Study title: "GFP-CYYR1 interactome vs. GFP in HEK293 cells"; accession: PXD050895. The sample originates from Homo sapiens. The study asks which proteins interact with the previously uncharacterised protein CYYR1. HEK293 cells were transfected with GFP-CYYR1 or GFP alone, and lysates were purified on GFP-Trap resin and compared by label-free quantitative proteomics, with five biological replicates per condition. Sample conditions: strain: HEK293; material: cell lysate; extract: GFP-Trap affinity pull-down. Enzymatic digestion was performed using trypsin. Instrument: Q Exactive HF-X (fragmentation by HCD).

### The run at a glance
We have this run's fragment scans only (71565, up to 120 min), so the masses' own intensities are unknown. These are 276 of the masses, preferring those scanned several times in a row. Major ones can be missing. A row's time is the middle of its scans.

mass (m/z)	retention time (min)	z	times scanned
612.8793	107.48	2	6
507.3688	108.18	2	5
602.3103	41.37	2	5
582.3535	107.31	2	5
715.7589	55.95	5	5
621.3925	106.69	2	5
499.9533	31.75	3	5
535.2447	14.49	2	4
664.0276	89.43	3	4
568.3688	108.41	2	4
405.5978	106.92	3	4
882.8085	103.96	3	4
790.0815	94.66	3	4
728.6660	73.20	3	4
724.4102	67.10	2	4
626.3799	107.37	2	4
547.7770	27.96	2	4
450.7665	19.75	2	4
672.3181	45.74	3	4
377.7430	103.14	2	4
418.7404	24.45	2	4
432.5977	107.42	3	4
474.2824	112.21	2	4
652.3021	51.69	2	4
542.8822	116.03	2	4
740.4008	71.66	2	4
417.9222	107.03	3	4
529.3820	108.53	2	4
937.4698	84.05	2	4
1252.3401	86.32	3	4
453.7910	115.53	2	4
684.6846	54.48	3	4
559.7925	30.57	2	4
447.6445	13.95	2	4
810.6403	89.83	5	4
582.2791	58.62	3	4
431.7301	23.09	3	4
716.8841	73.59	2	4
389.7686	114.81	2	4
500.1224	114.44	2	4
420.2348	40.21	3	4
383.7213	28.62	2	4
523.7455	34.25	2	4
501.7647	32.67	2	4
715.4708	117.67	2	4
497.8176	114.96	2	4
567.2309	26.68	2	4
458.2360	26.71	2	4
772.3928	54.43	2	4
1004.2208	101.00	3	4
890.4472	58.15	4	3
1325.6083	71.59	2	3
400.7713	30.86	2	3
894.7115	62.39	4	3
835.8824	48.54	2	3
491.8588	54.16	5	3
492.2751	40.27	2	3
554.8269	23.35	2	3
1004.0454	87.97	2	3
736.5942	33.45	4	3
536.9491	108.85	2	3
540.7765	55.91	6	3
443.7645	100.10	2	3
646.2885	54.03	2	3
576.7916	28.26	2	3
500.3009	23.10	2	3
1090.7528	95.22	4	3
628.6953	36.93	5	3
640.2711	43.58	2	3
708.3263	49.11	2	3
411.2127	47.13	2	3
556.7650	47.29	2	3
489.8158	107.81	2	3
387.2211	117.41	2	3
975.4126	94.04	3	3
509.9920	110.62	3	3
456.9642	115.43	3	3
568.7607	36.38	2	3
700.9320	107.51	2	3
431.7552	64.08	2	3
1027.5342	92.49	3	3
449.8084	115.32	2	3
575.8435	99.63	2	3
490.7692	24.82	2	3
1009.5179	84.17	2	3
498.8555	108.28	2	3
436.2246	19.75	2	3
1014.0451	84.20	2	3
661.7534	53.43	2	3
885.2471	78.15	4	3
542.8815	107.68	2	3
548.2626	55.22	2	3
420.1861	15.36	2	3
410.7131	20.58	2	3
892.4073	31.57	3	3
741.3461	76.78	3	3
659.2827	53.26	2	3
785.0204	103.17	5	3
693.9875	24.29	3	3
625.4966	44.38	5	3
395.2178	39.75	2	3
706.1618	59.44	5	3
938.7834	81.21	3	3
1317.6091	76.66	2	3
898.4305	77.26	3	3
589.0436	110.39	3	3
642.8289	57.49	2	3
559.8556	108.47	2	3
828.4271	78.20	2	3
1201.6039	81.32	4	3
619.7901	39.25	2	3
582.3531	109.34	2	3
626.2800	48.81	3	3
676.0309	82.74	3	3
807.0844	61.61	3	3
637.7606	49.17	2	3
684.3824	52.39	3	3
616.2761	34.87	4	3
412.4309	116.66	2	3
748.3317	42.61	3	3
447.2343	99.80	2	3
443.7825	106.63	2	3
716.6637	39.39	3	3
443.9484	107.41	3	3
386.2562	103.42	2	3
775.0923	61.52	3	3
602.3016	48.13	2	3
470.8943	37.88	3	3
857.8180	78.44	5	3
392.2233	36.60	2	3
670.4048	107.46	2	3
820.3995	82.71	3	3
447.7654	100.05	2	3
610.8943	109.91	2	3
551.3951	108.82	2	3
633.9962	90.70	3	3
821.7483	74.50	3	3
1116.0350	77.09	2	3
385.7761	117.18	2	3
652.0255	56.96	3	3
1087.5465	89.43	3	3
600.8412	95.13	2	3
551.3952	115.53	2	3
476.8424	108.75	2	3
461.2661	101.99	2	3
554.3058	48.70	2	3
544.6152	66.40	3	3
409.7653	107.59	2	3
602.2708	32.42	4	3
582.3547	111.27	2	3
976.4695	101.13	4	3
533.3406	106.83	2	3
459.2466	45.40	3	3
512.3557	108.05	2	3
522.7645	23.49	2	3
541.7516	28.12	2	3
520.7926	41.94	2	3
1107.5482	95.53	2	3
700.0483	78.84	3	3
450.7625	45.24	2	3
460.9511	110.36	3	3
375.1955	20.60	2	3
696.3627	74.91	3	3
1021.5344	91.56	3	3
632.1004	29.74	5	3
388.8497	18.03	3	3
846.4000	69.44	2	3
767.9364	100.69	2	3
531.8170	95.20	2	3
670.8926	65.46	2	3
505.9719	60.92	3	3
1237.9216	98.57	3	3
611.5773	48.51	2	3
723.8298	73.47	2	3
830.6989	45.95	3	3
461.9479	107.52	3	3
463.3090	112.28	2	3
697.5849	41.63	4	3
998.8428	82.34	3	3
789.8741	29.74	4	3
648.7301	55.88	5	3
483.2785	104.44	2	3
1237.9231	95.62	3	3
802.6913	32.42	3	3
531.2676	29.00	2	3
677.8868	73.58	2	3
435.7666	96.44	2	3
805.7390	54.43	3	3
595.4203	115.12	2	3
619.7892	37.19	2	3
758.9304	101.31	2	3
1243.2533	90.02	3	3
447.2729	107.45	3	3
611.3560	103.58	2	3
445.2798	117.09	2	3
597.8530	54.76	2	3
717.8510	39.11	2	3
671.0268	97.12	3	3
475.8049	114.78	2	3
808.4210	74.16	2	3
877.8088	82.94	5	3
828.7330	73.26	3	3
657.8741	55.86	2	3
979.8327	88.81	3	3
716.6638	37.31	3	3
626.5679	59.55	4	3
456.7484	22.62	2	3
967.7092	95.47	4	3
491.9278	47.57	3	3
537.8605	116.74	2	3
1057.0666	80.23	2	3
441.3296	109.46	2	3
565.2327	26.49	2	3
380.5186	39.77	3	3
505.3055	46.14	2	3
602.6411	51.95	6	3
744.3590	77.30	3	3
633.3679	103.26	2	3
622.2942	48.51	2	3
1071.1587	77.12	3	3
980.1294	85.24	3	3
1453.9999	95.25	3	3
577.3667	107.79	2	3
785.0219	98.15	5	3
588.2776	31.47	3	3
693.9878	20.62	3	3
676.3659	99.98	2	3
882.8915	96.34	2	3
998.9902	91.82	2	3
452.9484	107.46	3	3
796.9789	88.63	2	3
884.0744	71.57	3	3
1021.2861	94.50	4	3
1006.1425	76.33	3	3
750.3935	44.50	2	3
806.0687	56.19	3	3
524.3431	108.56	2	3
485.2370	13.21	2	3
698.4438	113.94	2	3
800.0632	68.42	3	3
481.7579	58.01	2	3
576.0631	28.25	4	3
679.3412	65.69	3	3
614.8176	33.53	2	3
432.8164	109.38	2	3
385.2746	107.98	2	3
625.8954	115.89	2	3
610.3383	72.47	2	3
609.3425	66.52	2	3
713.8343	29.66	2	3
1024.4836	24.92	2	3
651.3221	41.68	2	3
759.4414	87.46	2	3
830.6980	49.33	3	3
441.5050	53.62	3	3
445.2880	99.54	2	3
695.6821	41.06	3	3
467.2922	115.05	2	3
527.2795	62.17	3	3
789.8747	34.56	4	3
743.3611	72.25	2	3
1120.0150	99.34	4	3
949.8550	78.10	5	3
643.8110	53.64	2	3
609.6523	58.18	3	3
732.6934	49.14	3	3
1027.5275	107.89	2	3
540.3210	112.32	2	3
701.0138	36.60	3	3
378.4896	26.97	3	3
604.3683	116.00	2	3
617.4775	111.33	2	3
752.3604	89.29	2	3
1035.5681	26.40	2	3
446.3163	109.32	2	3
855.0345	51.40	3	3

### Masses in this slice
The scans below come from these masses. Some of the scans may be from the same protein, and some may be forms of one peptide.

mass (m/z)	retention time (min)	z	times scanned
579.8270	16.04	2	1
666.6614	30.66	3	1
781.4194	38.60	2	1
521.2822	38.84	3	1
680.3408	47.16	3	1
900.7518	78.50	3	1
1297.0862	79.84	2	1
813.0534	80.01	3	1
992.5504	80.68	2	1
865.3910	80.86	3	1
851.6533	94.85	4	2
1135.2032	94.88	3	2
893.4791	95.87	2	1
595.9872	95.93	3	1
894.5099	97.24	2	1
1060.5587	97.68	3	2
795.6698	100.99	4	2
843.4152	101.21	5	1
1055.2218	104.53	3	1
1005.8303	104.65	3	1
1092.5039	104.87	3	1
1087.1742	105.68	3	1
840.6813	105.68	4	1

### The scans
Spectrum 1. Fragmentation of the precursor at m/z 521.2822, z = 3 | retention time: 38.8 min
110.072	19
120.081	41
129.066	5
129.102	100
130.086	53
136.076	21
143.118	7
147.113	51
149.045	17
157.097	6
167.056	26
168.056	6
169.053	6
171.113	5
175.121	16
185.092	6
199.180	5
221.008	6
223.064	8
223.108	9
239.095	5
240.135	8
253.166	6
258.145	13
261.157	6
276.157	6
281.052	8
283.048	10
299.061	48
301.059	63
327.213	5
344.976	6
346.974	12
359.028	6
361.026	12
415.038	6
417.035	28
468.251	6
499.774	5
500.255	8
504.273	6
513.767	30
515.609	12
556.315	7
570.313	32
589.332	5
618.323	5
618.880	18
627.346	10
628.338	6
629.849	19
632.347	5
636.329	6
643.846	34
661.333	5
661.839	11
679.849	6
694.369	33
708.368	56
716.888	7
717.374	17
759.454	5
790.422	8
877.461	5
What each peak is:
y1+ +K 147.11
y2+ +E 276.16
y7++ 468.25
b5+ 627.35
b8++ +RNE 513.77
b9++ +L 570.31
b10++ +F 643.85
b11++ +E 708.37
y1-H2O+ 129.10
y1-NH3+ 130.09
y2-H2O+ 258.15
b2-NH3+ 253.17
p-NH3+++ 515.61
immonium F 120.08
First choice: LRELDRNELFEK
ID confidence: 90%
Runners-up: none in contention
Protein: Dynamin-like GTPase OPA1, mitochondrial (OPA1, O60313)

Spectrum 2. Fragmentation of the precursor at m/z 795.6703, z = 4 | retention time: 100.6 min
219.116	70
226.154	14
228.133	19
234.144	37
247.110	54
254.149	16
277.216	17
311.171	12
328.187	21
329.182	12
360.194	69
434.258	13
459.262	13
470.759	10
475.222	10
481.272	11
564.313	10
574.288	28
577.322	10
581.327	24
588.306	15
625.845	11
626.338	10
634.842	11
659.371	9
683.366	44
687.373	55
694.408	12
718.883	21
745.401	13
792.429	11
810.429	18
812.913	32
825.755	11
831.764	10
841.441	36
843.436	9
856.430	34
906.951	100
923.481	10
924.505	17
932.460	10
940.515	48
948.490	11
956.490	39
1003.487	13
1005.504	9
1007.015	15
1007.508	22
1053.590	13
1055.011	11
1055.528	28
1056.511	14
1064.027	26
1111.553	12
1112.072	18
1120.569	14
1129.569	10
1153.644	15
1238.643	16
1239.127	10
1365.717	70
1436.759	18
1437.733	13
What each peak is:
y2+ +SK 234.14
y4+ +SI 434.26
y5+ +F 581.33
y6+ +I 694.41
y8+ +ET 924.51
y10+ +TK 1153.64
y10++ 577.32
y11++ +D 634.84
y12+ +P 1365.72
y12++ 683.37
y13+ +A 1436.76
y13++ 718.88
y15++ +GM 812.91
y16++ +S 856.43
y17++ +T 906.95
y18++ +V 956.49
y19++ +T 1007.02
y20++ +N 1064.03
y21++ +I 1120.57
y24+++ +PGV 831.76
b2+ +M[Oxidation]V 247.11
b3+ +L 360.19
b4+ +V 459.26
b5+ +D 574.29
b6+ +L 687.37
b8+ +PG 841.44
b9+ +V 940.52
b10+ +I 1053.59
y20-NH3++ 1055.53
y21-NH3++ 1112.07
y24-NH3++ 1238.64
a2+ 219.12
internal IN 228.13
internal PGV 254.15
internal INT-H2O 311.17
internal LVD 328.19
internal INT 329.18
internal PGVIN 481.27
First choice: M[Oxidation]VLVDLPGVINTVTSGMAPDTKETIFSISK
ID confidence: 99%
Runners-up: none in contention
Protein: Dynamin-like GTPase OPA1, mitochondrial (OPA1, O60313)

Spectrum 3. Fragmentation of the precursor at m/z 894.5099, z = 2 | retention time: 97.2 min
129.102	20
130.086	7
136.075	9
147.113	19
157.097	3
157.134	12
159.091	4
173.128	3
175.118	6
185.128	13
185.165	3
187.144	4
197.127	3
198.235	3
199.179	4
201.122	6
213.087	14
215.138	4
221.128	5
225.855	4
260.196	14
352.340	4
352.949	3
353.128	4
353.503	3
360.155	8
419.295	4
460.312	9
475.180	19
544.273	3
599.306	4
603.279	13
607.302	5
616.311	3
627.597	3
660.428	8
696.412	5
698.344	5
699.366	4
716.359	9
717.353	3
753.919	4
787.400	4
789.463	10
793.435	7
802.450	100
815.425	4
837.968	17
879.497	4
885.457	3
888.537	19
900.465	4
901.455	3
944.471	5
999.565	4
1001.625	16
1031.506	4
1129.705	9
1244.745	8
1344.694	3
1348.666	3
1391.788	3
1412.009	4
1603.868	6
What each peak is:
y1+ +K 147.11
y2+ +L 260.20
y4+ +SL 460.31
y6+ +SL 660.43
y7+ +E 789.46
y8+ +V 888.54
y9+ +I 1001.63
y10+ +K 1129.71
y11+ +D 1244.75
y12+ +F 1391.79
y12++ 696.41
y13++ +D 753.92
y14+ +P 1603.87
y14++ 802.45
y15++ +A 837.97
b2+ +LA 185.13
b5+ +PDF 544.27
b7+ +DK 787.40
b8+ +I 900.47
b9+ +V 999.57
y1-H2O+ 129.10
y1-NH3+ 130.09
y14-H2O++ 793.44
b11-H2O++ 599.31
b13-H2O++ 699.37
a2+ 157.13
internal SL-CO 173.13
internal SL 201.12
internal PD 213.09
internal PDF 360.16
internal PDFD 475.18
internal PDFDK 603.28
internal PDFDKI 716.36
First choice: LAPDFDKIVESLSLLK
ID confidence: 99%
Runners-up: none in contention
Protein: Dynamin-like GTPase OPA1, mitochondrial (OPA1, O60313)

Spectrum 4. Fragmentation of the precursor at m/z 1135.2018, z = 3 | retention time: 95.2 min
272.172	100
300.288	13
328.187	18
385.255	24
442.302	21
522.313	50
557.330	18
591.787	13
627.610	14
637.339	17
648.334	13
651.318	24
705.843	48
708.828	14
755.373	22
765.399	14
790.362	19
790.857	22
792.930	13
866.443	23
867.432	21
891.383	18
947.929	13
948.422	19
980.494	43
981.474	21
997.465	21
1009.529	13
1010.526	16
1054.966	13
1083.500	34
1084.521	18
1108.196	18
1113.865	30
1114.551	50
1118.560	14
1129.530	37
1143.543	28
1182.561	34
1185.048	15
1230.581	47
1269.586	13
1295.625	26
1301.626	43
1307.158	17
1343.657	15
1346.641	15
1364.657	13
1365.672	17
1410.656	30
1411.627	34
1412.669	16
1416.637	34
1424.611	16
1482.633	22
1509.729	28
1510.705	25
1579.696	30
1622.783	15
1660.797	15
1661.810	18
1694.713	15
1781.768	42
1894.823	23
What each peak is:
y2+ +PR 272.17
y3+ +L 385.26
y4+ +H 522.31
y5+ +D 637.34
y6+ +Q 765.40
y7+ +T 866.44
y8+ +N 980.49
y9+ +Y 1143.54
y10+ +S 1230.58
y11+ +A 1301.63
y11++ 651.32
y12+ +D 1416.64
y12++ 708.83
y13+ +Y 1579.70
y13++ 790.36
y14+ +D 1694.71
y15+ +S 1781.77
y15++ 891.38
y16+ +L 1894.82
y16++ 947.93
y17++ +V 997.47
y18++ +D 1054.97
b4+ 442.30
b5+ +D 557.33
b7+ +M[Oxidation]Y 867.43
b9+ +SE 1083.50
b10+ +V 1182.56
b10++ 591.79
b11++ +L 648.33
b12+ +D 1410.66
b12++ 705.84
b13+ +V 1509.73
b13++ 755.37
b22++ 1269.59
p-CH4SO+++ 1113.87
p-NH3+++ 1129.53
internal VLD 328.19
y13++ isotope 790.86
First choice: KSLIDM[Oxidation]YSEVLDVLSDYDASYNTQDHLPR
ID confidence: 99%
Runners-up: none in contention
Protein: Dynamin-like GTPase OPA1, mitochondrial (OPA1, O60313)

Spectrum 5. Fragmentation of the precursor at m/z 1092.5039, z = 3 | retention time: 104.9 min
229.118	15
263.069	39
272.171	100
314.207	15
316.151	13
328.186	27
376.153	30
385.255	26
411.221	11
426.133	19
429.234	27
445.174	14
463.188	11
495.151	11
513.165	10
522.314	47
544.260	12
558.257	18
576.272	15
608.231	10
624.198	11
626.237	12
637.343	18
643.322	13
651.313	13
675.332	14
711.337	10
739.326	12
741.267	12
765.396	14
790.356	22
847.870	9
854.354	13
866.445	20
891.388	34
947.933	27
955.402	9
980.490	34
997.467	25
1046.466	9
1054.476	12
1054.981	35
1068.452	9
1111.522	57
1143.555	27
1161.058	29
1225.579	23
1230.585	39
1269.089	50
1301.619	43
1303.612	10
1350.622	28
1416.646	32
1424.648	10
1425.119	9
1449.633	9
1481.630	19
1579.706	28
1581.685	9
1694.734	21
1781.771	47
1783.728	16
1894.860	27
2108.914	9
Compared with scan 4, this peptide measures about 128.09 Da lighter. Recurring here: that scan's y13++, y14+, y15+, y15++, y16+, y16++, y17++ and y18++. Shifted by that mass: that scan's b4+ to 314.21 (b3+ here), b5+ to 429.23 (b4+ here), b7+ to 739.33 (b6+ here), b9+ to 955.40 (b8+ here), b10+ to 1054.48 (b9+ here).
What each peak is:
y2+ +PR 272.17
y3+ +L 385.26
y4+ +H 522.31
y5+ +D 637.34
y6+ +Q 765.40
y7+ +T 866.45
y8+ +N 980.49
y9+ +Y 1143.56
y10+ +S 1230.59
y11+ +A 1301.62
y11++ 651.31
y12+ +D 1416.65
y13+ +Y 1579.71
y13++ 790.36
y14+ +D 1694.73
y14++ 847.87
y15+ +S 1781.77
y15++ 891.39
y16+ +L 1894.86
y16++ 947.93
y17++ +V 997.47
y18++ +D 1054.98
y19++ +L 1111.52
y20++ +V 1161.06
y21++ +E 1225.58
y22++ +S 1269.09
y23++ +Y 1350.62
b3+ +SLI 314.21
b4+ +D 429.23
b5+ +M[Oxidation] 576.27
b6+ +Y 739.33
b8+ +SE 955.40
b9+ +V 1054.48
y18-NH3++ 1046.47
b4-H2O+ 411.22
b5-H2O+ 558.26
b6-CH4SO+ 675.33
a6+ 711.34
internal ID 229.12
internal DM[Oxidation] 263.07
internal SEV 316.15
internal VLD 328.19
internal IDM[Oxidation] 376.15
internal DM[Oxidation]Y 426.13
internal DM[Oxidation]YS 513.17
First choice: SLIDM[Oxidation]YSEVLDVLSDYDASYNTQDHLPR
ID confidence: 99%
Runners-up: none in contention
Protein: Dynamin-like GTPase OPA1, mitochondrial (OPA1, O60313)

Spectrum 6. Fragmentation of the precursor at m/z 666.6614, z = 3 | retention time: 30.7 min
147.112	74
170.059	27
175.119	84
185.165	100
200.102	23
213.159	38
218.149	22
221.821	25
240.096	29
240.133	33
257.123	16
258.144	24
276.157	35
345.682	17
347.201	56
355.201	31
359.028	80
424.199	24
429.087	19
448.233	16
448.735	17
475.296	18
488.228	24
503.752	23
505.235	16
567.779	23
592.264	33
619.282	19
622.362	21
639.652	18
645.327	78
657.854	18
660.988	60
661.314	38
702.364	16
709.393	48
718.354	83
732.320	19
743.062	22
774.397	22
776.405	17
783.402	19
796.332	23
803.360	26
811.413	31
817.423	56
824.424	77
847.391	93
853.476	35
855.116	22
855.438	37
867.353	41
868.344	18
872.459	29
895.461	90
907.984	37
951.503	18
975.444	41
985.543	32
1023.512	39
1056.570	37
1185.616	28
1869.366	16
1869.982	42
What each peak is:
y1+ +R 175.12
y3+ +AT 347.20
y4+ +K 475.30
y5+ +F 622.36
y6+ +S 709.39
y6++ 355.20
y7+ +D 824.42
y8+ +A 895.46
y8++ 448.23
y9+ +Q 1023.51
b5+ 619.28
b6+ +V 718.35
b7+ +E 847.39
b7++ 424.20
b8+ +Q 975.44
b8++ 488.23
y9-NH3++ 503.75
y10-NH3++ 567.78
p-CH4SO+++ 645.33
p-NH3+++ 660.99
y8++ isotope 448.74
First choice: M[Oxidation]VRESVEQQADSFKATR
ID confidence: 99%
Runners-up: none in contention
Protein: Dynamin-like GTPase OPA1, mitochondrial (OPA1, O60313)

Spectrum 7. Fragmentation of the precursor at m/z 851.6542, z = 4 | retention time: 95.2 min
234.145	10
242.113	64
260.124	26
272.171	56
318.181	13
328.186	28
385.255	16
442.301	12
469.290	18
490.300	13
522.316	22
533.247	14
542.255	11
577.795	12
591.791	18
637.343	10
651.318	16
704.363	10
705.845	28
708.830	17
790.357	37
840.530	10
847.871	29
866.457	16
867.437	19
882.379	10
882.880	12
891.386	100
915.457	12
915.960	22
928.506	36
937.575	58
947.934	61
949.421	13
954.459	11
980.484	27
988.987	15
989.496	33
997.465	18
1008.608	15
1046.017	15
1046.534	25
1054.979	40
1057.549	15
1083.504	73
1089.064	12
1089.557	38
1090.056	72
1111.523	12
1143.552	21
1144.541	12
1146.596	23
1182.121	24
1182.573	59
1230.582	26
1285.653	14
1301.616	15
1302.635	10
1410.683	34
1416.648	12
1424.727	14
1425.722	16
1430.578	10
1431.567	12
The same neutral mass as scan 4, at another charge and at about the same time. Shared peaks include scan 4's y11++, y12+, y12++, y13++, y15++, y16++, y17++ and y18++.
What each peak is:
y2+ +PR 272.17
y3+ +L 385.26
y4+ +H 522.32
y5+ +D 637.34
y7+ +TQ 866.46
y8+ +N 980.48
y9+ +Y 1143.55
y10+ +S 1230.58
y11+ +A 1301.62
y11++ 651.32
y12+ +D 1416.65
y12++ 708.83
y13++ +Y 790.36
y14++ +D 847.87
y15++ +S 891.39
y16++ +L 947.93
y17++ +V 997.47
y18++ +D 1054.98
y19++ +L 1111.52
b4+ 442.30
b6+ +DM[Oxidation] 704.36
b7+ +Y 867.44
b8+ +S 954.46
b9+ +E 1083.50
b9++ 542.26
b10+ +V 1182.57
b10++ 591.79
b12+ +LD 1410.68
b12++ 705.85
y15-H2O++ 882.38
y15-NH3++ 882.88
b9-H2O++ 533.25
internal VLD 328.19
First choice: KSLIDM[Oxidation]YSEVLDVLSDYDASYNTQDHLPR
ID confidence: 99%
Runners-up: none in contention
Protein: Dynamin-like GTPase OPA1, mitochondrial (OPA1, O60313)

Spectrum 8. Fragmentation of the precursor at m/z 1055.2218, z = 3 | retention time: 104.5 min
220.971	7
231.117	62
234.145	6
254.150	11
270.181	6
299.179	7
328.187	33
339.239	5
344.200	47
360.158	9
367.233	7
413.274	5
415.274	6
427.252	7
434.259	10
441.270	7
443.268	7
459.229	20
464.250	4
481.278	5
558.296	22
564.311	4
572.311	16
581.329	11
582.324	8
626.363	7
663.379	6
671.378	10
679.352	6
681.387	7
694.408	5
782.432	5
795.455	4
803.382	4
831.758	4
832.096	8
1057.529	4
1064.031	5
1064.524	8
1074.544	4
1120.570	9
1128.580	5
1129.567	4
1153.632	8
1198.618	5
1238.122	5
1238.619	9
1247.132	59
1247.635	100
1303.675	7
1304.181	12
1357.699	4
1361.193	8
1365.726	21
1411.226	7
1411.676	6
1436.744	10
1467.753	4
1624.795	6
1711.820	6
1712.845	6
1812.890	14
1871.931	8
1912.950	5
Compared with scan 2, this peptide measures about 16.01 Da lighter. The peaks in common include scan 2's y2+, y4+, y5+, y6+, y10+, y12+, y13+ and y20++. Shifted by that mass: scan 2's b6+ to 671.38.
What each peak is:
y2+ +SK 234.15
y4+ +SI 434.26
y5+ +F 581.33
y6+ +I 694.41
y7+ +T 795.46
y10+ +TKE 1153.63
y12+ +PD 1365.73
y13+ +A 1436.74
y15+ +GM 1624.80
y17+ +TS 1812.89
y20++ +NTV 1064.03
y23++ +GVI 1198.62
y24++ +P 1247.13
y25++ +L 1303.68
y26++ +D 1361.19
b2+ +MV 231.12
b3+ +L 344.20
b4+ +V 443.27
b5+ +D 558.30
b6+ +L 671.38
b22++ 1120.57
y5-NH3+ 564.31
y24-H2O++ 1238.12
y24-NH3++ 1238.62
a4+ 415.27
internal PGV 254.15
internal GVI 270.18
internal LVD 328.19
internal LPGV 367.23
internal VLVD 427.25
internal LVDL 441.27
internal PGVIN 481.28
internal PGVINT 582.32
y20++ isotope 1064.52
y24++ isotope 1247.64
y25++ isotope 1304.18
First choice: MVLVDLPGVINTVTSGMAPDTKETIFSISK
ID confidence: 99%
Runners-up: none in contention
Protein: Dynamin-like GTPase OPA1, mitochondrial (OPA1, O60313)

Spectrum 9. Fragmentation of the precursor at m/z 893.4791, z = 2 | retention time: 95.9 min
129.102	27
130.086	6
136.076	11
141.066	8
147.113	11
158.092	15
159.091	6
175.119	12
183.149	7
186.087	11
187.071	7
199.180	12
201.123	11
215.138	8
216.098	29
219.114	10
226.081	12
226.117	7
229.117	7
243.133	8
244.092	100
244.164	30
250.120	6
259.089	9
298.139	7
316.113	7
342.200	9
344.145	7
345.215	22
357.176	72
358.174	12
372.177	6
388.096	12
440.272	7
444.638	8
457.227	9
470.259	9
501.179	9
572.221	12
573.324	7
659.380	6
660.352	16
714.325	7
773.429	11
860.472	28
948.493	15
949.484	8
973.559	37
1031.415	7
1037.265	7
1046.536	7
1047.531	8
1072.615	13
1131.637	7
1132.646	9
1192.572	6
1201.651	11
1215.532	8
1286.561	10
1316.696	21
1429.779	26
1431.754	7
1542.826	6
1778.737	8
What each peak is:
y1+ +K 147.11
y2+ +P 244.16
y3+ +T 345.22
y5+ +Q[Deamidated]V 573.32
y6+ +S 660.35
y7+ +L 773.43
y8+ +S 860.47
y9+ +I 973.56
y10+ +V 1072.62
y11+ +E 1201.65
y12+ +D 1316.70
y13+ +L 1429.78
b2+ +NE 244.09
b3+ +I 357.18
b4+ +L 470.26
b6+ +DE 714.33
y1-H2O+ 129.10
y1-NH3+ 130.09
b2-H2O+ 226.08
a2+ 216.10
internal IS 201.12
internal EI-CO 215.14
internal LD 229.12
internal EI 243.13
internal ILD 342.20
internal DEV 344.15
internal LDEV 457.23
First choice: NEILDEVISLSQ[Deamidated]VTPK
ID confidence: 95%
Runners-up: none in contention
Protein: Dynamin-like GTPase OPA1, mitochondrial (OPA1, O60313)

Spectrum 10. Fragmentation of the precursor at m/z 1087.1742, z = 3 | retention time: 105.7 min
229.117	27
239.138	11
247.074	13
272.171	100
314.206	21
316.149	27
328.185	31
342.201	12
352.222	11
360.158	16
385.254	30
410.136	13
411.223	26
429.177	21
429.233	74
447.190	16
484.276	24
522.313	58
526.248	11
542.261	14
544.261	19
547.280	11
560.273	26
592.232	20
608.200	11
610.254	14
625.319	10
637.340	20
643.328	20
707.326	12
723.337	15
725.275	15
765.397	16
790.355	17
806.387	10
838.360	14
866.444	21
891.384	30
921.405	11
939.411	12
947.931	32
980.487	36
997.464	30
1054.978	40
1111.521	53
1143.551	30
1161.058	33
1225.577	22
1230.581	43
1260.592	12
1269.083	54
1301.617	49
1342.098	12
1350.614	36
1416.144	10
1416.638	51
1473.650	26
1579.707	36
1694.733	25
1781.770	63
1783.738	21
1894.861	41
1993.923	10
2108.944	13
Against scan 5, this peptide measures about 15.99 Da lighter. Recurring here: scan 5's y16++, y17++, y18++, y19++, y20++, y21++, y22++ and y23++. Shifted by that mass: that scan's b5+ to 560.27, b6+ to 723.34, b8+ to 939.41.
What each peak is:
y2+ +PR 272.17
y3+ +L 385.25
y4+ +H 522.31
y5+ +D 637.34
y6+ +Q 765.40
y7+ +T 866.44
y8+ +N 980.49
y9+ +Y 1143.55
y10+ +S 1230.58
y11+ +A 1301.62
y12+ +D 1416.64
y13+ +Y 1579.71
y13++ 790.36
y14+ +D 1694.73
y15+ +S 1781.77
y15++ 891.38
y16+ +L 1894.86
y16++ 947.93
y17+ +V 1993.92
y17++ 997.46
y18+ +D 2108.94
y18++ 1054.98
y19++ +L 1111.52
y20++ +V 1161.06
y21++ +E 1225.58
y22++ +S 1269.08
y23++ +Y 1350.61
y24++ +M 1416.14
y25++ +D 1473.65
b3+ +SLI 314.21
b4+ +D 429.23
b5+ +M 560.27
b6+ +Y 723.34
b8+ +SE 939.41
y23-NH3++ 1342.10
b4-H2O+ 411.22
b5-H2O+ 542.26
b8-H2O+ 921.41
internal ID 229.12
internal DM 247.07
internal SEV 316.15
internal VLD 328.19
internal LID 342.20
internal IDM 360.16
internal DMY 410.14
First choice: SLIDMYSEVLDVLSDYDASYNTQDHLPR
ID confidence: 99%
Runners-up: none in contention
Protein: Dynamin-like GTPase OPA1, mitochondrial (OPA1, O60313)

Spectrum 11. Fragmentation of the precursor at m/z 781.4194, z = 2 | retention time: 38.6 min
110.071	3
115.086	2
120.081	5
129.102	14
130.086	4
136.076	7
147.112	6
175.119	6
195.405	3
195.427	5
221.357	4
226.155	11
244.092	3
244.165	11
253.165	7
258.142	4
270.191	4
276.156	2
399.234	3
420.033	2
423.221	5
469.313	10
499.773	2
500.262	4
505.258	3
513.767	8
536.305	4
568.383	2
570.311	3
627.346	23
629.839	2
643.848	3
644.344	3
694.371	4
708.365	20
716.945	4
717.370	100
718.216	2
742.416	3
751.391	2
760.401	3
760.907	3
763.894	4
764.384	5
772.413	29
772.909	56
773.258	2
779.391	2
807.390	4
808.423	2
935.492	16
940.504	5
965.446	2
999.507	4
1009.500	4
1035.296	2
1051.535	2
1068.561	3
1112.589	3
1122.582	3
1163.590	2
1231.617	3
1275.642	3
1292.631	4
Same neutral mass as scan 1, at another charge and at about the same time. The peaks in common include that scan's b5+, b8++, b9++, b10++, b11++, y1+ and y2+.
What each peak is:
y1+ +K 147.11
y2+ +E 276.16
y3+ +F 423.22
y4+ +L 536.31
y6+ +NE 779.39
y7+ +R 935.49
y9+ +LD 1163.59
y10+ +E 1292.63
b2+ +LR 270.19
b3+ +E 399.23
b5+ +LD 627.35
b8++ +RNE 513.77
b9++ +L 570.31
b10++ +F 643.85
b11++ +E 708.37
y1-H2O+ 129.10
y1-NH3+ 130.09
y2-H2O+ 258.14
b2-NH3+ 253.17
b8-NH3+ 1009.50
b8-NH3++ 505.26
b9-NH3+ 1122.58
p-H2O++ 772.41
p-NH3++ 772.91
internal NE 244.09
immonium F 120.08
b10++ isotope 644.34
First choice: LRELDRNELFEK
ID confidence: 99%
Runners-up: none in contention
Protein: Dynamin-like GTPase OPA1, mitochondrial (OPA1, O60313)

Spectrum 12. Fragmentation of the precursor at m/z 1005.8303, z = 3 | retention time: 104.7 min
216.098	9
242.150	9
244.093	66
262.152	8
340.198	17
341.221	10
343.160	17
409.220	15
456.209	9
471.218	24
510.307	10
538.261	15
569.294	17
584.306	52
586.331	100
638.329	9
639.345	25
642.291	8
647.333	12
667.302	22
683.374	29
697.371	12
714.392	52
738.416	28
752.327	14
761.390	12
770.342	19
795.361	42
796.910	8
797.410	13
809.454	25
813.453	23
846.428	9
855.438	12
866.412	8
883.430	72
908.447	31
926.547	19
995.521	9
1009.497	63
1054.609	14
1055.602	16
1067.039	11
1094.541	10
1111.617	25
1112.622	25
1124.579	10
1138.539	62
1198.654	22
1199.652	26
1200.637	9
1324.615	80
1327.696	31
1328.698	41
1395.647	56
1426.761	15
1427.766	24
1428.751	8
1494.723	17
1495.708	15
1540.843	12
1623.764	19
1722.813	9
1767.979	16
What each peak is:
y2+ +SR 262.15
y3+ +F 409.22
y4+ +E 538.26
y5+ +E 667.30
y6+ +Q 795.36
y7+ +L 908.45
y8+ +T 1009.50
y9+ +E 1138.54
y10+ +W 1324.62
y11+ +A 1395.65
y12+ +V 1494.72
y13+ +E 1623.76
y14+ +V 1722.81
y18++ 1067.04
b5+ 642.29
b6+ +Q 770.34
b7+ +L 883.43
b9+ +PN 1094.54
b11++ +KA 647.33
b13++ +VE 761.39
b15++ +VA 846.43
b6-H2O+ 752.33
b7-NH3+ 866.41
b11-H2O++ 638.33
a7+ 855.44
internal QL 242.15
internal PNK 340.20
internal PNKAV 510.31
internal PNKAVE 639.35
First choice: [Gln->pyro-Glu]-QWTDKQLPNKAVEVAWETLQEEFSR
ID confidence: 99%
Runners-up: none in contention
Protein: Dynamin-like GTPase OPA1, mitochondrial (OPA1, O60313)

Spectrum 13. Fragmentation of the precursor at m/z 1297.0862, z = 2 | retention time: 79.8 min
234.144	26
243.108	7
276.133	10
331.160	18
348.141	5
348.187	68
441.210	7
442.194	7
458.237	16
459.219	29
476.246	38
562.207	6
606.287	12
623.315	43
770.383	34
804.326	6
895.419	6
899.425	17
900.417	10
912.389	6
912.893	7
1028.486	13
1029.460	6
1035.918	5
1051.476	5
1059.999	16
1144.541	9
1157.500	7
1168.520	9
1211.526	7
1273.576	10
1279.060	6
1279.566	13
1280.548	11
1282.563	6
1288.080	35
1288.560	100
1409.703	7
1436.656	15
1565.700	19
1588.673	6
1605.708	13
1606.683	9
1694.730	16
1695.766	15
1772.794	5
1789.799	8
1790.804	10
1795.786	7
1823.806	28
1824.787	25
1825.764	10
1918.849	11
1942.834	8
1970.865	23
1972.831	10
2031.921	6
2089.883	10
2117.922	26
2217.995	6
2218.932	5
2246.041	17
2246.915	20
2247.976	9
What each peak is:
y2+ +SK 234.14
y3+ +N 348.19
y4+ +Q 476.25
y5+ +F 623.32
y6+ +F 770.38
y7+ +E 899.43
y8+ +E 1028.49
y9+ +E 1157.50
y12+ +REY 1605.71
y14++ +AI 895.42
y15+ +E 1918.85
y17++ +SI 1060.00
b6+ 562.21
b8+ +IE 804.33
b11+ +AIR 1144.54
b12+ +E 1273.58
b13+ +Y 1436.66
b14+ +E 1565.70
b15+ +E 1694.73
b16+ +E 1823.81
b16++ 912.39
b17+ +F 1970.87
b18+ +F 2117.92
y3-NH3+ 331.16
y4-H2O+ 458.24
y4-NH3+ 459.22
y5-NH3+ 606.29
y12-NH3+ 1588.67
y14-NH3+ 1772.79
y17-NH3++ 1051.48
a16+ 1795.79
p-H2O++ 1288.08
p-NH3++ 1288.56
internal QN 243.11
internal FQ 276.13
b16++ isotope 912.89
First choice: GNSSESIEAIREYEEEFFQNSK
ID confidence: 99%
Runners-up: none in contention
Protein: Dynamin-like GTPase OPA1, mitochondrial (OPA1, O60313)

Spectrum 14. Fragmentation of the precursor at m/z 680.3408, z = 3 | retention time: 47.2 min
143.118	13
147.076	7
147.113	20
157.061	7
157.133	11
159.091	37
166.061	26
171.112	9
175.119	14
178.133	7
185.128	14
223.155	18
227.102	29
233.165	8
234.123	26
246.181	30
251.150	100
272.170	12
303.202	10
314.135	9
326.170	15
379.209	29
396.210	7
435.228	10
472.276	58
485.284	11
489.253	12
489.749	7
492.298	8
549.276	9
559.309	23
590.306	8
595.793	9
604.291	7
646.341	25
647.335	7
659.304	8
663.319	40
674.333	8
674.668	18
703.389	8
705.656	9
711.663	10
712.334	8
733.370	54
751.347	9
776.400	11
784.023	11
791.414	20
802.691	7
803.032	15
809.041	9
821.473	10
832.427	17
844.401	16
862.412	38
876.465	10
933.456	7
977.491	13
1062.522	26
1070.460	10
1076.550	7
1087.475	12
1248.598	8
What each peak is:
y1+ +R 175.12
y2+ +P 272.17
y3+ +Y 435.23
y4+ +N 549.28
y5+ +N 663.32
y6+ +K 791.41
y6++ 396.21
y7+ +W 977.49
y7++ 489.25
y9++ +TE 604.29
b5+ 590.31
b6+ +L 703.39
b7+ +E 832.43
b9+ +TE 1062.52
b10+ +W 1248.60
p-H2O+++ 674.33
p-NH3+++ 674.67
immonium W 159.09
First choice: ATRFNLETEWKNNYPR
ID confidence: 99%
Runners-up: none in contention
Protein: Dynamin-like GTPase OPA1, mitochondrial (OPA1, O60313)

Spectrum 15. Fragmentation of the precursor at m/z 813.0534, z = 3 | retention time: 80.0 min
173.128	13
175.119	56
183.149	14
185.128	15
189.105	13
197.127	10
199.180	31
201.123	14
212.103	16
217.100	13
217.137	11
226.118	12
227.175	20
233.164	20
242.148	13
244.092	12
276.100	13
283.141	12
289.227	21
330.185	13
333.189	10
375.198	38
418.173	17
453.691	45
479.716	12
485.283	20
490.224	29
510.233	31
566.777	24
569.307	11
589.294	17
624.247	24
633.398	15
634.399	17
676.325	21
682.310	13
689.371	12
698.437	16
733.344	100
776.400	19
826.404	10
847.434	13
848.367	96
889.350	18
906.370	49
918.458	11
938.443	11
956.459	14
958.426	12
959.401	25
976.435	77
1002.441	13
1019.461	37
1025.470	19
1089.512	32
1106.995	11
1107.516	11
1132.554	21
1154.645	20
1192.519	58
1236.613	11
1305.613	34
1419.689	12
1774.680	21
What each peak is:
y1+ +R 175.12
y3+ +AE 375.20
y4+ +D 490.22
y5+ +V 589.29
y6+ +S 676.33
y7+ +G 733.34
y8+ +D 848.37
y9+ +Q 976.44
y10+ +I 1089.51
y11+ +C 1192.52
y12+ +L 1305.61
b5+ 624.25
b8+ +PNA 906.37
b9+ +I 1019.46
b10+ +I 1132.55
y9-H2O+ 958.43
y9-NH3+ 959.40
y9-H2O++ 479.72
b2-H2O+ 217.10
b8-NH3+ 889.35
b9-NH3+ 1002.44
internal AI 185.13
internal II-CO 199.18
internal NP 212.10
internal II 227.18
internal IQ 242.15
internal QD 244.09
internal M[Oxidation]Q 276.10
internal PNA 283.14
internal ILC 330.19
First choice: AYM[Oxidation]QNPNAIILCIQDGSVDAER
ID confidence: 99%
Runners-up: none in contention
Protein: Dynamin-like GTPase OPA1, mitochondrial (OPA1, O60313)

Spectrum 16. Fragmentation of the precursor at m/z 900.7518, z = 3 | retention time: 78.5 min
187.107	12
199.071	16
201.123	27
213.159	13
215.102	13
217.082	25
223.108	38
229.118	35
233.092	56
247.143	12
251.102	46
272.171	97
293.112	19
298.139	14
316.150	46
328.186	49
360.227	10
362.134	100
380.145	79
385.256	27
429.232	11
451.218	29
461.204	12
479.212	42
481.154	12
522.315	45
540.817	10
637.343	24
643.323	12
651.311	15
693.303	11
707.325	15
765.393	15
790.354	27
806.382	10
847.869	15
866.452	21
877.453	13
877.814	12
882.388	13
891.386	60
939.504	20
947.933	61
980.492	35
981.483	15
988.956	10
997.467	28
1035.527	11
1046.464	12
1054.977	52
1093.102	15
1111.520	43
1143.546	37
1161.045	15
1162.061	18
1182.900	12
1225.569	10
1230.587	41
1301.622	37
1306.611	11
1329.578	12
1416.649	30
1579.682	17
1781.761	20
Against scan 10, this peptide measures about 559.27 Da lighter. Recurring here: that scan's y15+, y15++, y16++, y17++, y18++, y19++, y20++ and y21++. Moved by the same mass: scan 10's b8+ to 380.15 (b3+ here).
What each peak is:
y2+ +PR 272.17
y3+ +L 385.26
y4+ +H 522.32
y5+ +D 637.34
y6+ +Q 765.39
y7+ +T 866.45
y8+ +N 980.49
y9+ +Y 1143.55
y10+ +S 1230.59
y11+ +A 1301.62
y11++ 651.31
y12+ +D 1416.65
y13+ +Y 1579.68
y13++ 790.35
y14++ +D 847.87
y15+ +S 1781.76
y15++ 891.39
y16++ +L 947.93
y17++ +V 997.47
y18++ +D 1054.98
y19++ +L 1111.52
y20++ +V 1161.05
y21++ +E 1225.57
b2+ +YS 251.10
b3+ +E 380.15
b4+ +V 479.21
b6+ +LD 707.33
b7+ +V 806.38
y15-H2O++ 882.39
y17-NH3++ 988.96
y18-NH3++ 1046.46
b2-H2O+ 233.09
b3-H2O+ 362.13
b4-H2O+ 461.20
a2+ 223.11
a4+ 451.22
internal DV-CO 187.11
internal SE-H2O 199.07
internal LS 201.12
internal VL 213.16
internal DV 215.10
internal SE 217.08
internal EV 229.12
internal SEV-H2O 298.14
internal SEV 316.15
internal VLD 328.19
internal SEVL 429.23
internal SDYD 481.15
First choice: YSEVLDVLSDYDASYNTQDHLPR
ID confidence: 99%
Runners-up: none in contention
Protein: Dynamin-like GTPase OPA1, mitochondrial (OPA1, O60313)

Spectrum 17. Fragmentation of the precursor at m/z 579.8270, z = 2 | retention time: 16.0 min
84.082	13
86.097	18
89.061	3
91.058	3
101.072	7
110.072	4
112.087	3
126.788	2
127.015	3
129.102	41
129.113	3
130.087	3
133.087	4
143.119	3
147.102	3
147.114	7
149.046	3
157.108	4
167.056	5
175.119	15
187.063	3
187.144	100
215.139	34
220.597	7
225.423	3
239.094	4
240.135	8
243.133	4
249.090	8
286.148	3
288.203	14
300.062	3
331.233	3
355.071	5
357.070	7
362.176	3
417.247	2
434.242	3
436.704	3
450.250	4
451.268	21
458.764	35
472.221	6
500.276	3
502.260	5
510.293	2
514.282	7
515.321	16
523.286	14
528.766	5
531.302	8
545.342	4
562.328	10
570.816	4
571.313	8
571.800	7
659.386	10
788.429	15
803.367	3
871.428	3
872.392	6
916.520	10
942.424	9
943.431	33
What each peak is:
y1+ +R 175.12
y2+ +L 288.20
y3+ +E 417.25
y4+ +K 545.34
y5+ +N 659.39
y6+ +E 788.43
y7+ +K 916.52
y7++ 458.76
y8++ +E 523.29
b2+ +LE 243.13
b4+ +KE 500.28
y1-H2O+ 157.11
y7-NH3++ 450.25
y8-H2O++ 514.28
a2+ 215.14
p-H2O++ 570.82
p-NH3++ 571.31
immonium K-NH3 84.08
immonium L/I 86.10
immonium R-NH3 112.09
immonium R 129.11
First choice: LEKENKELR
ID confidence: 99%
Runners-up: none in contention
Protein: Dynamin-like GTPase OPA1, mitochondrial (OPA1, O60313)

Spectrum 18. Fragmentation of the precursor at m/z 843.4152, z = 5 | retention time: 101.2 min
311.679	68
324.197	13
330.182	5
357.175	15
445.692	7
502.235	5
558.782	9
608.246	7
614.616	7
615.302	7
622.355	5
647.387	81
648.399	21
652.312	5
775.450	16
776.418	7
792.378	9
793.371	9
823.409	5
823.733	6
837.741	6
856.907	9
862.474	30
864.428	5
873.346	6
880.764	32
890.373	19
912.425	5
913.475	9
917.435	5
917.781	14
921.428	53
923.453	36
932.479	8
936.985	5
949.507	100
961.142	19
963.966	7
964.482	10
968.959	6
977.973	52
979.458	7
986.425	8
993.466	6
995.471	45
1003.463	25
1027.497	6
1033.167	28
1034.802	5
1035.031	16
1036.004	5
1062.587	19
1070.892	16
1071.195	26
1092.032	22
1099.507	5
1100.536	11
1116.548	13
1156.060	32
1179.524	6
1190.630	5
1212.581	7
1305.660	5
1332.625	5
What each peak is:
y5+ 622.36
y5++ 311.68
y22+++ 823.41
y24+++ +DG 880.76
y25+++ +Q 923.45
y26+++ +I 961.14
y27+++ +C 995.47
y28+++ +L 1033.17
y29+++ +I 1070.89
b5+ 608.25
b8+ +PNA 890.37
b9+ +I 1003.46
b10+ +I 1116.55
b12+ +LC 1332.63
y8-NH3+ 979.46
b8-NH3+ 873.35
b9-NH3+ 986.43
b10-NH3+ 1099.51
internal ILC 330.18
internal IQD 357.18
First choice: AYMQNPNAIILCIQDGSVDAERSIVTDLVSQMDPHGRR
ID confidence: 90%
Runners-up: none in contention
Protein: Dynamin-like GTPase OPA1, mitochondrial (OPA1, O60313)

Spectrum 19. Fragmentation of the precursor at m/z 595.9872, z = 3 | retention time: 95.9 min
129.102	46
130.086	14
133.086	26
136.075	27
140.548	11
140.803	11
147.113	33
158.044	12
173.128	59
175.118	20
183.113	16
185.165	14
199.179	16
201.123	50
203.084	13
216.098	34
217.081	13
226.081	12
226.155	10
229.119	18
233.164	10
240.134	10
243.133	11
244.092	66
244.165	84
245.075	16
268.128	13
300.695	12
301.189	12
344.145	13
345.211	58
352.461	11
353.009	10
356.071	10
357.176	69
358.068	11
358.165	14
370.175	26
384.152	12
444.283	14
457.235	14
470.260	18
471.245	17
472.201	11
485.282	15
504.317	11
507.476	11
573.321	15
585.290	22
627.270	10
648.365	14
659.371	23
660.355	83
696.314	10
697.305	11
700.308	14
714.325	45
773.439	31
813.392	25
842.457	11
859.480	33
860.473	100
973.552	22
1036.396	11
The same neutral mass as scan 9, in a different charge state and at about the same time. Recurring here: scan 9's y1+, y2+, y3+, y5+, y6+, y7+, y8+ and y9+.
What each peak is:
y1+ +K 147.11
y2+ +P 244.17
y3+ +T 345.21
y4+ +V 444.28
y5+ +Q[Deamidated] 573.32
y6+ +S 660.36
y7+ +L 773.44
y8+ +S 860.47
y9+ +I 973.55
b2+ +NE 244.09
b3+ +I 357.18
b4+ +L 470.26
b5+ +D 585.29
b6+ +E 714.33
b7+ +V 813.39
y1-H2O+ 129.10
y1-NH3+ 130.09
y2-H2O+ 226.16
y8-H2O+ 842.46
b2-H2O+ 226.08
b6-H2O+ 696.31
b6-NH3+ 697.31
a2+ 216.10
internal IS-CO 173.13
internal IS-H2O 183.11
internal IS 201.12
internal SQ[Deamidated] 217.08
internal LD 229.12
internal EI 243.13
internal DE 245.08
internal DEV 344.15
internal EILD 471.25
First choice: NEILDEVISLSQ[Deamidated]VTPK
ID confidence: 99%
Runners-up: none in contention
Protein: Dynamin-like GTPase OPA1, mitochondrial (OPA1, O60313)

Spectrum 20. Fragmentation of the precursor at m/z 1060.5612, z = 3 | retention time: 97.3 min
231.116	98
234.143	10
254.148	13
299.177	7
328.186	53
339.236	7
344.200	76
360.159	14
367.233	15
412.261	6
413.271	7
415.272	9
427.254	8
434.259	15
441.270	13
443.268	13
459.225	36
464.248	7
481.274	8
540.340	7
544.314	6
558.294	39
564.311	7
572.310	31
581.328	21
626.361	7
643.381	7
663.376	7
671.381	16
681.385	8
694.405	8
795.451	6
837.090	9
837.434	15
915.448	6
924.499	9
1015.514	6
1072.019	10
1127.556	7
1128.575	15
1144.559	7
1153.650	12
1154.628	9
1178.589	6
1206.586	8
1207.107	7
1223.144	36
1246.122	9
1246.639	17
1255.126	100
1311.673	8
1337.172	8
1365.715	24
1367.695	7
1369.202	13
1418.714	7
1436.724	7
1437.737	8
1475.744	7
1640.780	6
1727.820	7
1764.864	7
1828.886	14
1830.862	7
The same neutral mass as scan 2, in a different charge state, but 3 min earlier. A modification may sit on another residue here, which would move the fragments between the two sites. Recurring here: scan 2's y2+, y4+, y5+, y6+, y8+, y10+ and y12+.
What each peak is:
y2+ +SK 234.14
y4+ +SI 434.26
y5+ +F 581.33
y6+ +I 694.41
y7+ +T 795.45
y8+ +E 924.50
y10+ +TK 1153.65
y12+ +PD 1365.72
y15+ +GM[Oxidation]A 1640.78
y16+ +S 1727.82
y17+ +T 1828.89
y20++ +NTV 1072.02
y24++ 1255.13
y25++ +L 1311.67
y26++ +D 1369.20
y27++ +V 1418.71
b2+ +MV 231.12
b3+ +L 344.20
b4+ +V 443.27
b5+ +D 558.29
b6+ +L 671.38
b22++ 1128.58
y5-NH3+ 564.31
y24-CH4SO++ 1223.14
y24-H2O++ 1246.12
y24-NH3++ 1246.64
a4+ 415.27
a6+ 643.38
internal PGV 254.15
internal LVD 328.19
internal LPGV 367.23
internal VLVD 427.25
internal LVDL 441.27
internal PGVIN 481.27
First choice: MVLVDLPGVINTVTSGM[Oxidation]APDTKETIFSISK
ID confidence: 99%
Runners-up: none in contention
Protein: Dynamin-like GTPase OPA1, mitochondrial (OPA1, O60313)

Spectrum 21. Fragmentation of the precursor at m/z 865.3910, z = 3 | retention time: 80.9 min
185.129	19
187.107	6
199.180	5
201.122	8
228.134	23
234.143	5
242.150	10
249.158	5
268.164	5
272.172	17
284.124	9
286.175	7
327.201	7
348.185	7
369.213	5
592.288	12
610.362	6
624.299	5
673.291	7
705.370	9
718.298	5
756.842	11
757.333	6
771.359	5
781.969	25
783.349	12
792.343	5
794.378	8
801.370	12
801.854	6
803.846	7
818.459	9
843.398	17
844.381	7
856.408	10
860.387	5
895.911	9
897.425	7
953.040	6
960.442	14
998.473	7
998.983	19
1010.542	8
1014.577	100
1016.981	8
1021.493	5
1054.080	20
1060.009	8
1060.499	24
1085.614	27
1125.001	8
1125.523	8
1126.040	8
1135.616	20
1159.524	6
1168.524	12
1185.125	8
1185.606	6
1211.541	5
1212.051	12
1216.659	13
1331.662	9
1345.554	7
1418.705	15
Relative to scan 13, this peptide measures about 0.99 Da heavier. The peaks in common include scan 13's y2+ and y3+. Shifted by that mass, divided by the ion's charge: that scan's y5+ to 624.30, y6+ to 771.36, y14++ to 895.91, y17++ to 1060.50.
What each peak is:
y2+ +SK 234.14
y3+ +N 348.19
y5+ +FQ[Deamidated] 624.30
y6+ +F 771.36
y12++ 803.85
y13++ +I 860.39
y14++ +A 895.91
y15++ +E 960.44
y16++ +I 1016.98
y17++ +S 1060.50
y18++ +E 1125.00
y19++ +S 1168.52
y20++ +S 1212.05
b14++ 783.35
y19-H2O++ 1159.52
First choice: GNSSESIEAIREYEEEFFQ[Deamidated]NSK
ID confidence: 95%
Runners-up: none in contention
Protein: Dynamin-like GTPase OPA1, mitochondrial (OPA1, O60313)

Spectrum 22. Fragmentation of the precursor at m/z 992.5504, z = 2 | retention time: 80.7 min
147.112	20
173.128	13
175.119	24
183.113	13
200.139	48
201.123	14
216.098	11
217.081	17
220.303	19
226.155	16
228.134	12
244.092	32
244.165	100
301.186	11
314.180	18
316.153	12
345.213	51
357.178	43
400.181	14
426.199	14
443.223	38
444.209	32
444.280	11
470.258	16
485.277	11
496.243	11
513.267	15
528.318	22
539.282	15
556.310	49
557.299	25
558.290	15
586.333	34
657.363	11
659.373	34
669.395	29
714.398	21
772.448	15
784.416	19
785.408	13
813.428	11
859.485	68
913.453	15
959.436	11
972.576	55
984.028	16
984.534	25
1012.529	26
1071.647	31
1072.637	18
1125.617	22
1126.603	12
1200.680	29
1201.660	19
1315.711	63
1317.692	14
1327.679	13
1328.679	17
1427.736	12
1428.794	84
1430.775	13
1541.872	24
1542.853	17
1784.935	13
Against scan 9, the neutral mass is about 198.14 Da heavier. The peaks in common include scan 9's y1+, y2+ and y3+.
What each peak is:
y1+ +K 147.11
y2+ +P 244.17
y3+ +T 345.21
y4+ +V 444.28
y6+ +SQ 659.37
y7+ +L 772.45
y8+ +S 859.49
y9+ +I 972.58
y10+ +V 1071.65
y11+ +E 1200.68
y12+ +D 1315.71
y13+ +L 1428.79
y14+ +I 1541.87
y16+ +NE 1784.94
b2+ +AK 200.14
b3+ +N 314.18
b4+ +E 443.22
b5+ +I 556.31
b6+ +L 669.40
b7+ +D 784.42
b8+ +E 913.45
b9+ +V 1012.53
b10+ +I 1125.62
y2-H2O+ 226.16
b2-NH3+ 183.11
b4-NH3+ 426.20
b5-NH3+ 539.28
a9+ 984.53
p-NH3++ 984.03
internal IS-CO 173.13
internal IS 201.12
internal SQ 216.10
internal QV 228.13
internal NE 244.09
internal NEI 357.18
internal NEIL 470.26
First choice: AKNEILDEVISLSQVTPK
ID confidence: 99%
Runners-up: none in contention
Protein: Dynamin-like GTPase OPA1, mitochondrial (OPA1, O60313)

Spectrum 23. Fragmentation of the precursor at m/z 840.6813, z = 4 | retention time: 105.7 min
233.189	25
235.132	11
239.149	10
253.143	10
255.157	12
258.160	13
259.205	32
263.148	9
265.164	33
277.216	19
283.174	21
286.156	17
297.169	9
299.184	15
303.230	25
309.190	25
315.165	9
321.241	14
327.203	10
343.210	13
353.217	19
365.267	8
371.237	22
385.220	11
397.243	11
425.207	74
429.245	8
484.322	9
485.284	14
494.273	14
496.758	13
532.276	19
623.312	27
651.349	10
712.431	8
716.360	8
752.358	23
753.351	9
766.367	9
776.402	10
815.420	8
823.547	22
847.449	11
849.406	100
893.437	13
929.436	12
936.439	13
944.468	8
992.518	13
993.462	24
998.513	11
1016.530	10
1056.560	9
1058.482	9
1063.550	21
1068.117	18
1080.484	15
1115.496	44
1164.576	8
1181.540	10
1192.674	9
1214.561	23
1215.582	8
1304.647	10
What each peak is:
y4+ 494.27
y5+ +E 623.31
y6+ +E 752.36
y7+ +P 849.41
y7++ 425.21
y8+ +S 936.44
y9+ +G 993.46
y10+ +S 1080.48
y11+ +T 1181.54
internal PDFDKI 716.36
First choice: LAPDFDKIVESLSLLKDFFTSGSPEETAFR
ID confidence: 90%
Runners-up: none in contention
Protein: Dynamin-like GTPase OPA1, mitochondrial (OPA1, O60313)

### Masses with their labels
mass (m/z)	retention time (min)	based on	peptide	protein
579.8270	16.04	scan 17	LEKENKELR	OPA1
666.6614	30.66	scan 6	M[Oxidation]VRESVEQQADSFKATR	OPA1
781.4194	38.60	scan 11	LRELDRNELFEK	OPA1
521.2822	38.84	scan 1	LRELDRNELFEK	OPA1
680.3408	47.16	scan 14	ATRFNLETEWKNNYPR	OPA1
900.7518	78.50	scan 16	YSEVLDVLSDYDASYNTQDHLPR	OPA1
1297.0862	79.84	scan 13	GNSSESIEAIREYEEEFFQNSK	OPA1
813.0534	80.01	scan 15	AYM[Oxidation]QNPNAIILCIQDGSVDAER	OPA1
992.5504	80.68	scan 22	AKNEILDEVISLSQVTPK	OPA1
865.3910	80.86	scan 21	GNSSESIEAIREYEEEFFQ[Deamidated]NSK	OPA1
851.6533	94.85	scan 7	KSLIDM[Oxidation]YSEVLDVLSDYDASYNTQDHLPR	OPA1
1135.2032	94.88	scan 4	KSLIDM[Oxidation]YSEVLDVLSDYDASYNTQDHLPR	OPA1
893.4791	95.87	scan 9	NEILDEVISLSQ[Deamidated]VTPK	OPA1
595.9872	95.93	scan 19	NEILDEVISLSQ[Deamidated]VTPK	OPA1
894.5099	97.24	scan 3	LAPDFDKIVESLSLLK	OPA1
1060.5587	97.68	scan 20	MVLVDLPGVINTVTSGM[Oxidation]APDTKETIFSISK	OPA1
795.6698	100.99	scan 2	M[Oxidation]VLVDLPGVINTVTSGMAPDTKETIFSISK	OPA1
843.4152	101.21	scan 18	AYMQNPNAIILCIQDGSVDAERSIVTDLVSQMDPHGRR	OPA1
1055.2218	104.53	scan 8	MVLVDLPGVINTVTSGMAPDTKETIFSISK	OPA1
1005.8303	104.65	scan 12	[Gln->pyro-Glu]-QWTDKQLPNKAVEVAWETLQEEFSR	OPA1
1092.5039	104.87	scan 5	SLIDM[Oxidation]YSEVLDVLSDYDASYNTQDHLPR	OPA1
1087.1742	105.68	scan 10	SLIDMYSEVLDVLSDYDASYNTQDHLPR	OPA1
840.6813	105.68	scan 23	LAPDFDKIVESLSLLKDFFTSGSPEETAFR	OPA1

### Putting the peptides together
- Scans 1, 2, 3, 4, 5, 6, 7, 8, 9, 10, 11, 12, 13, 14, 15, 16, 17, 18, 19, 20, 21, 22 and 23: 16 peptides of Dynamin-like GTPase OPA1, mitochondrial (OPA1, O60313). These scans cover residues 165-194, 236-244, 262-290, 394-461, 506-527, 555-614 and 659-683 of its 960 residues.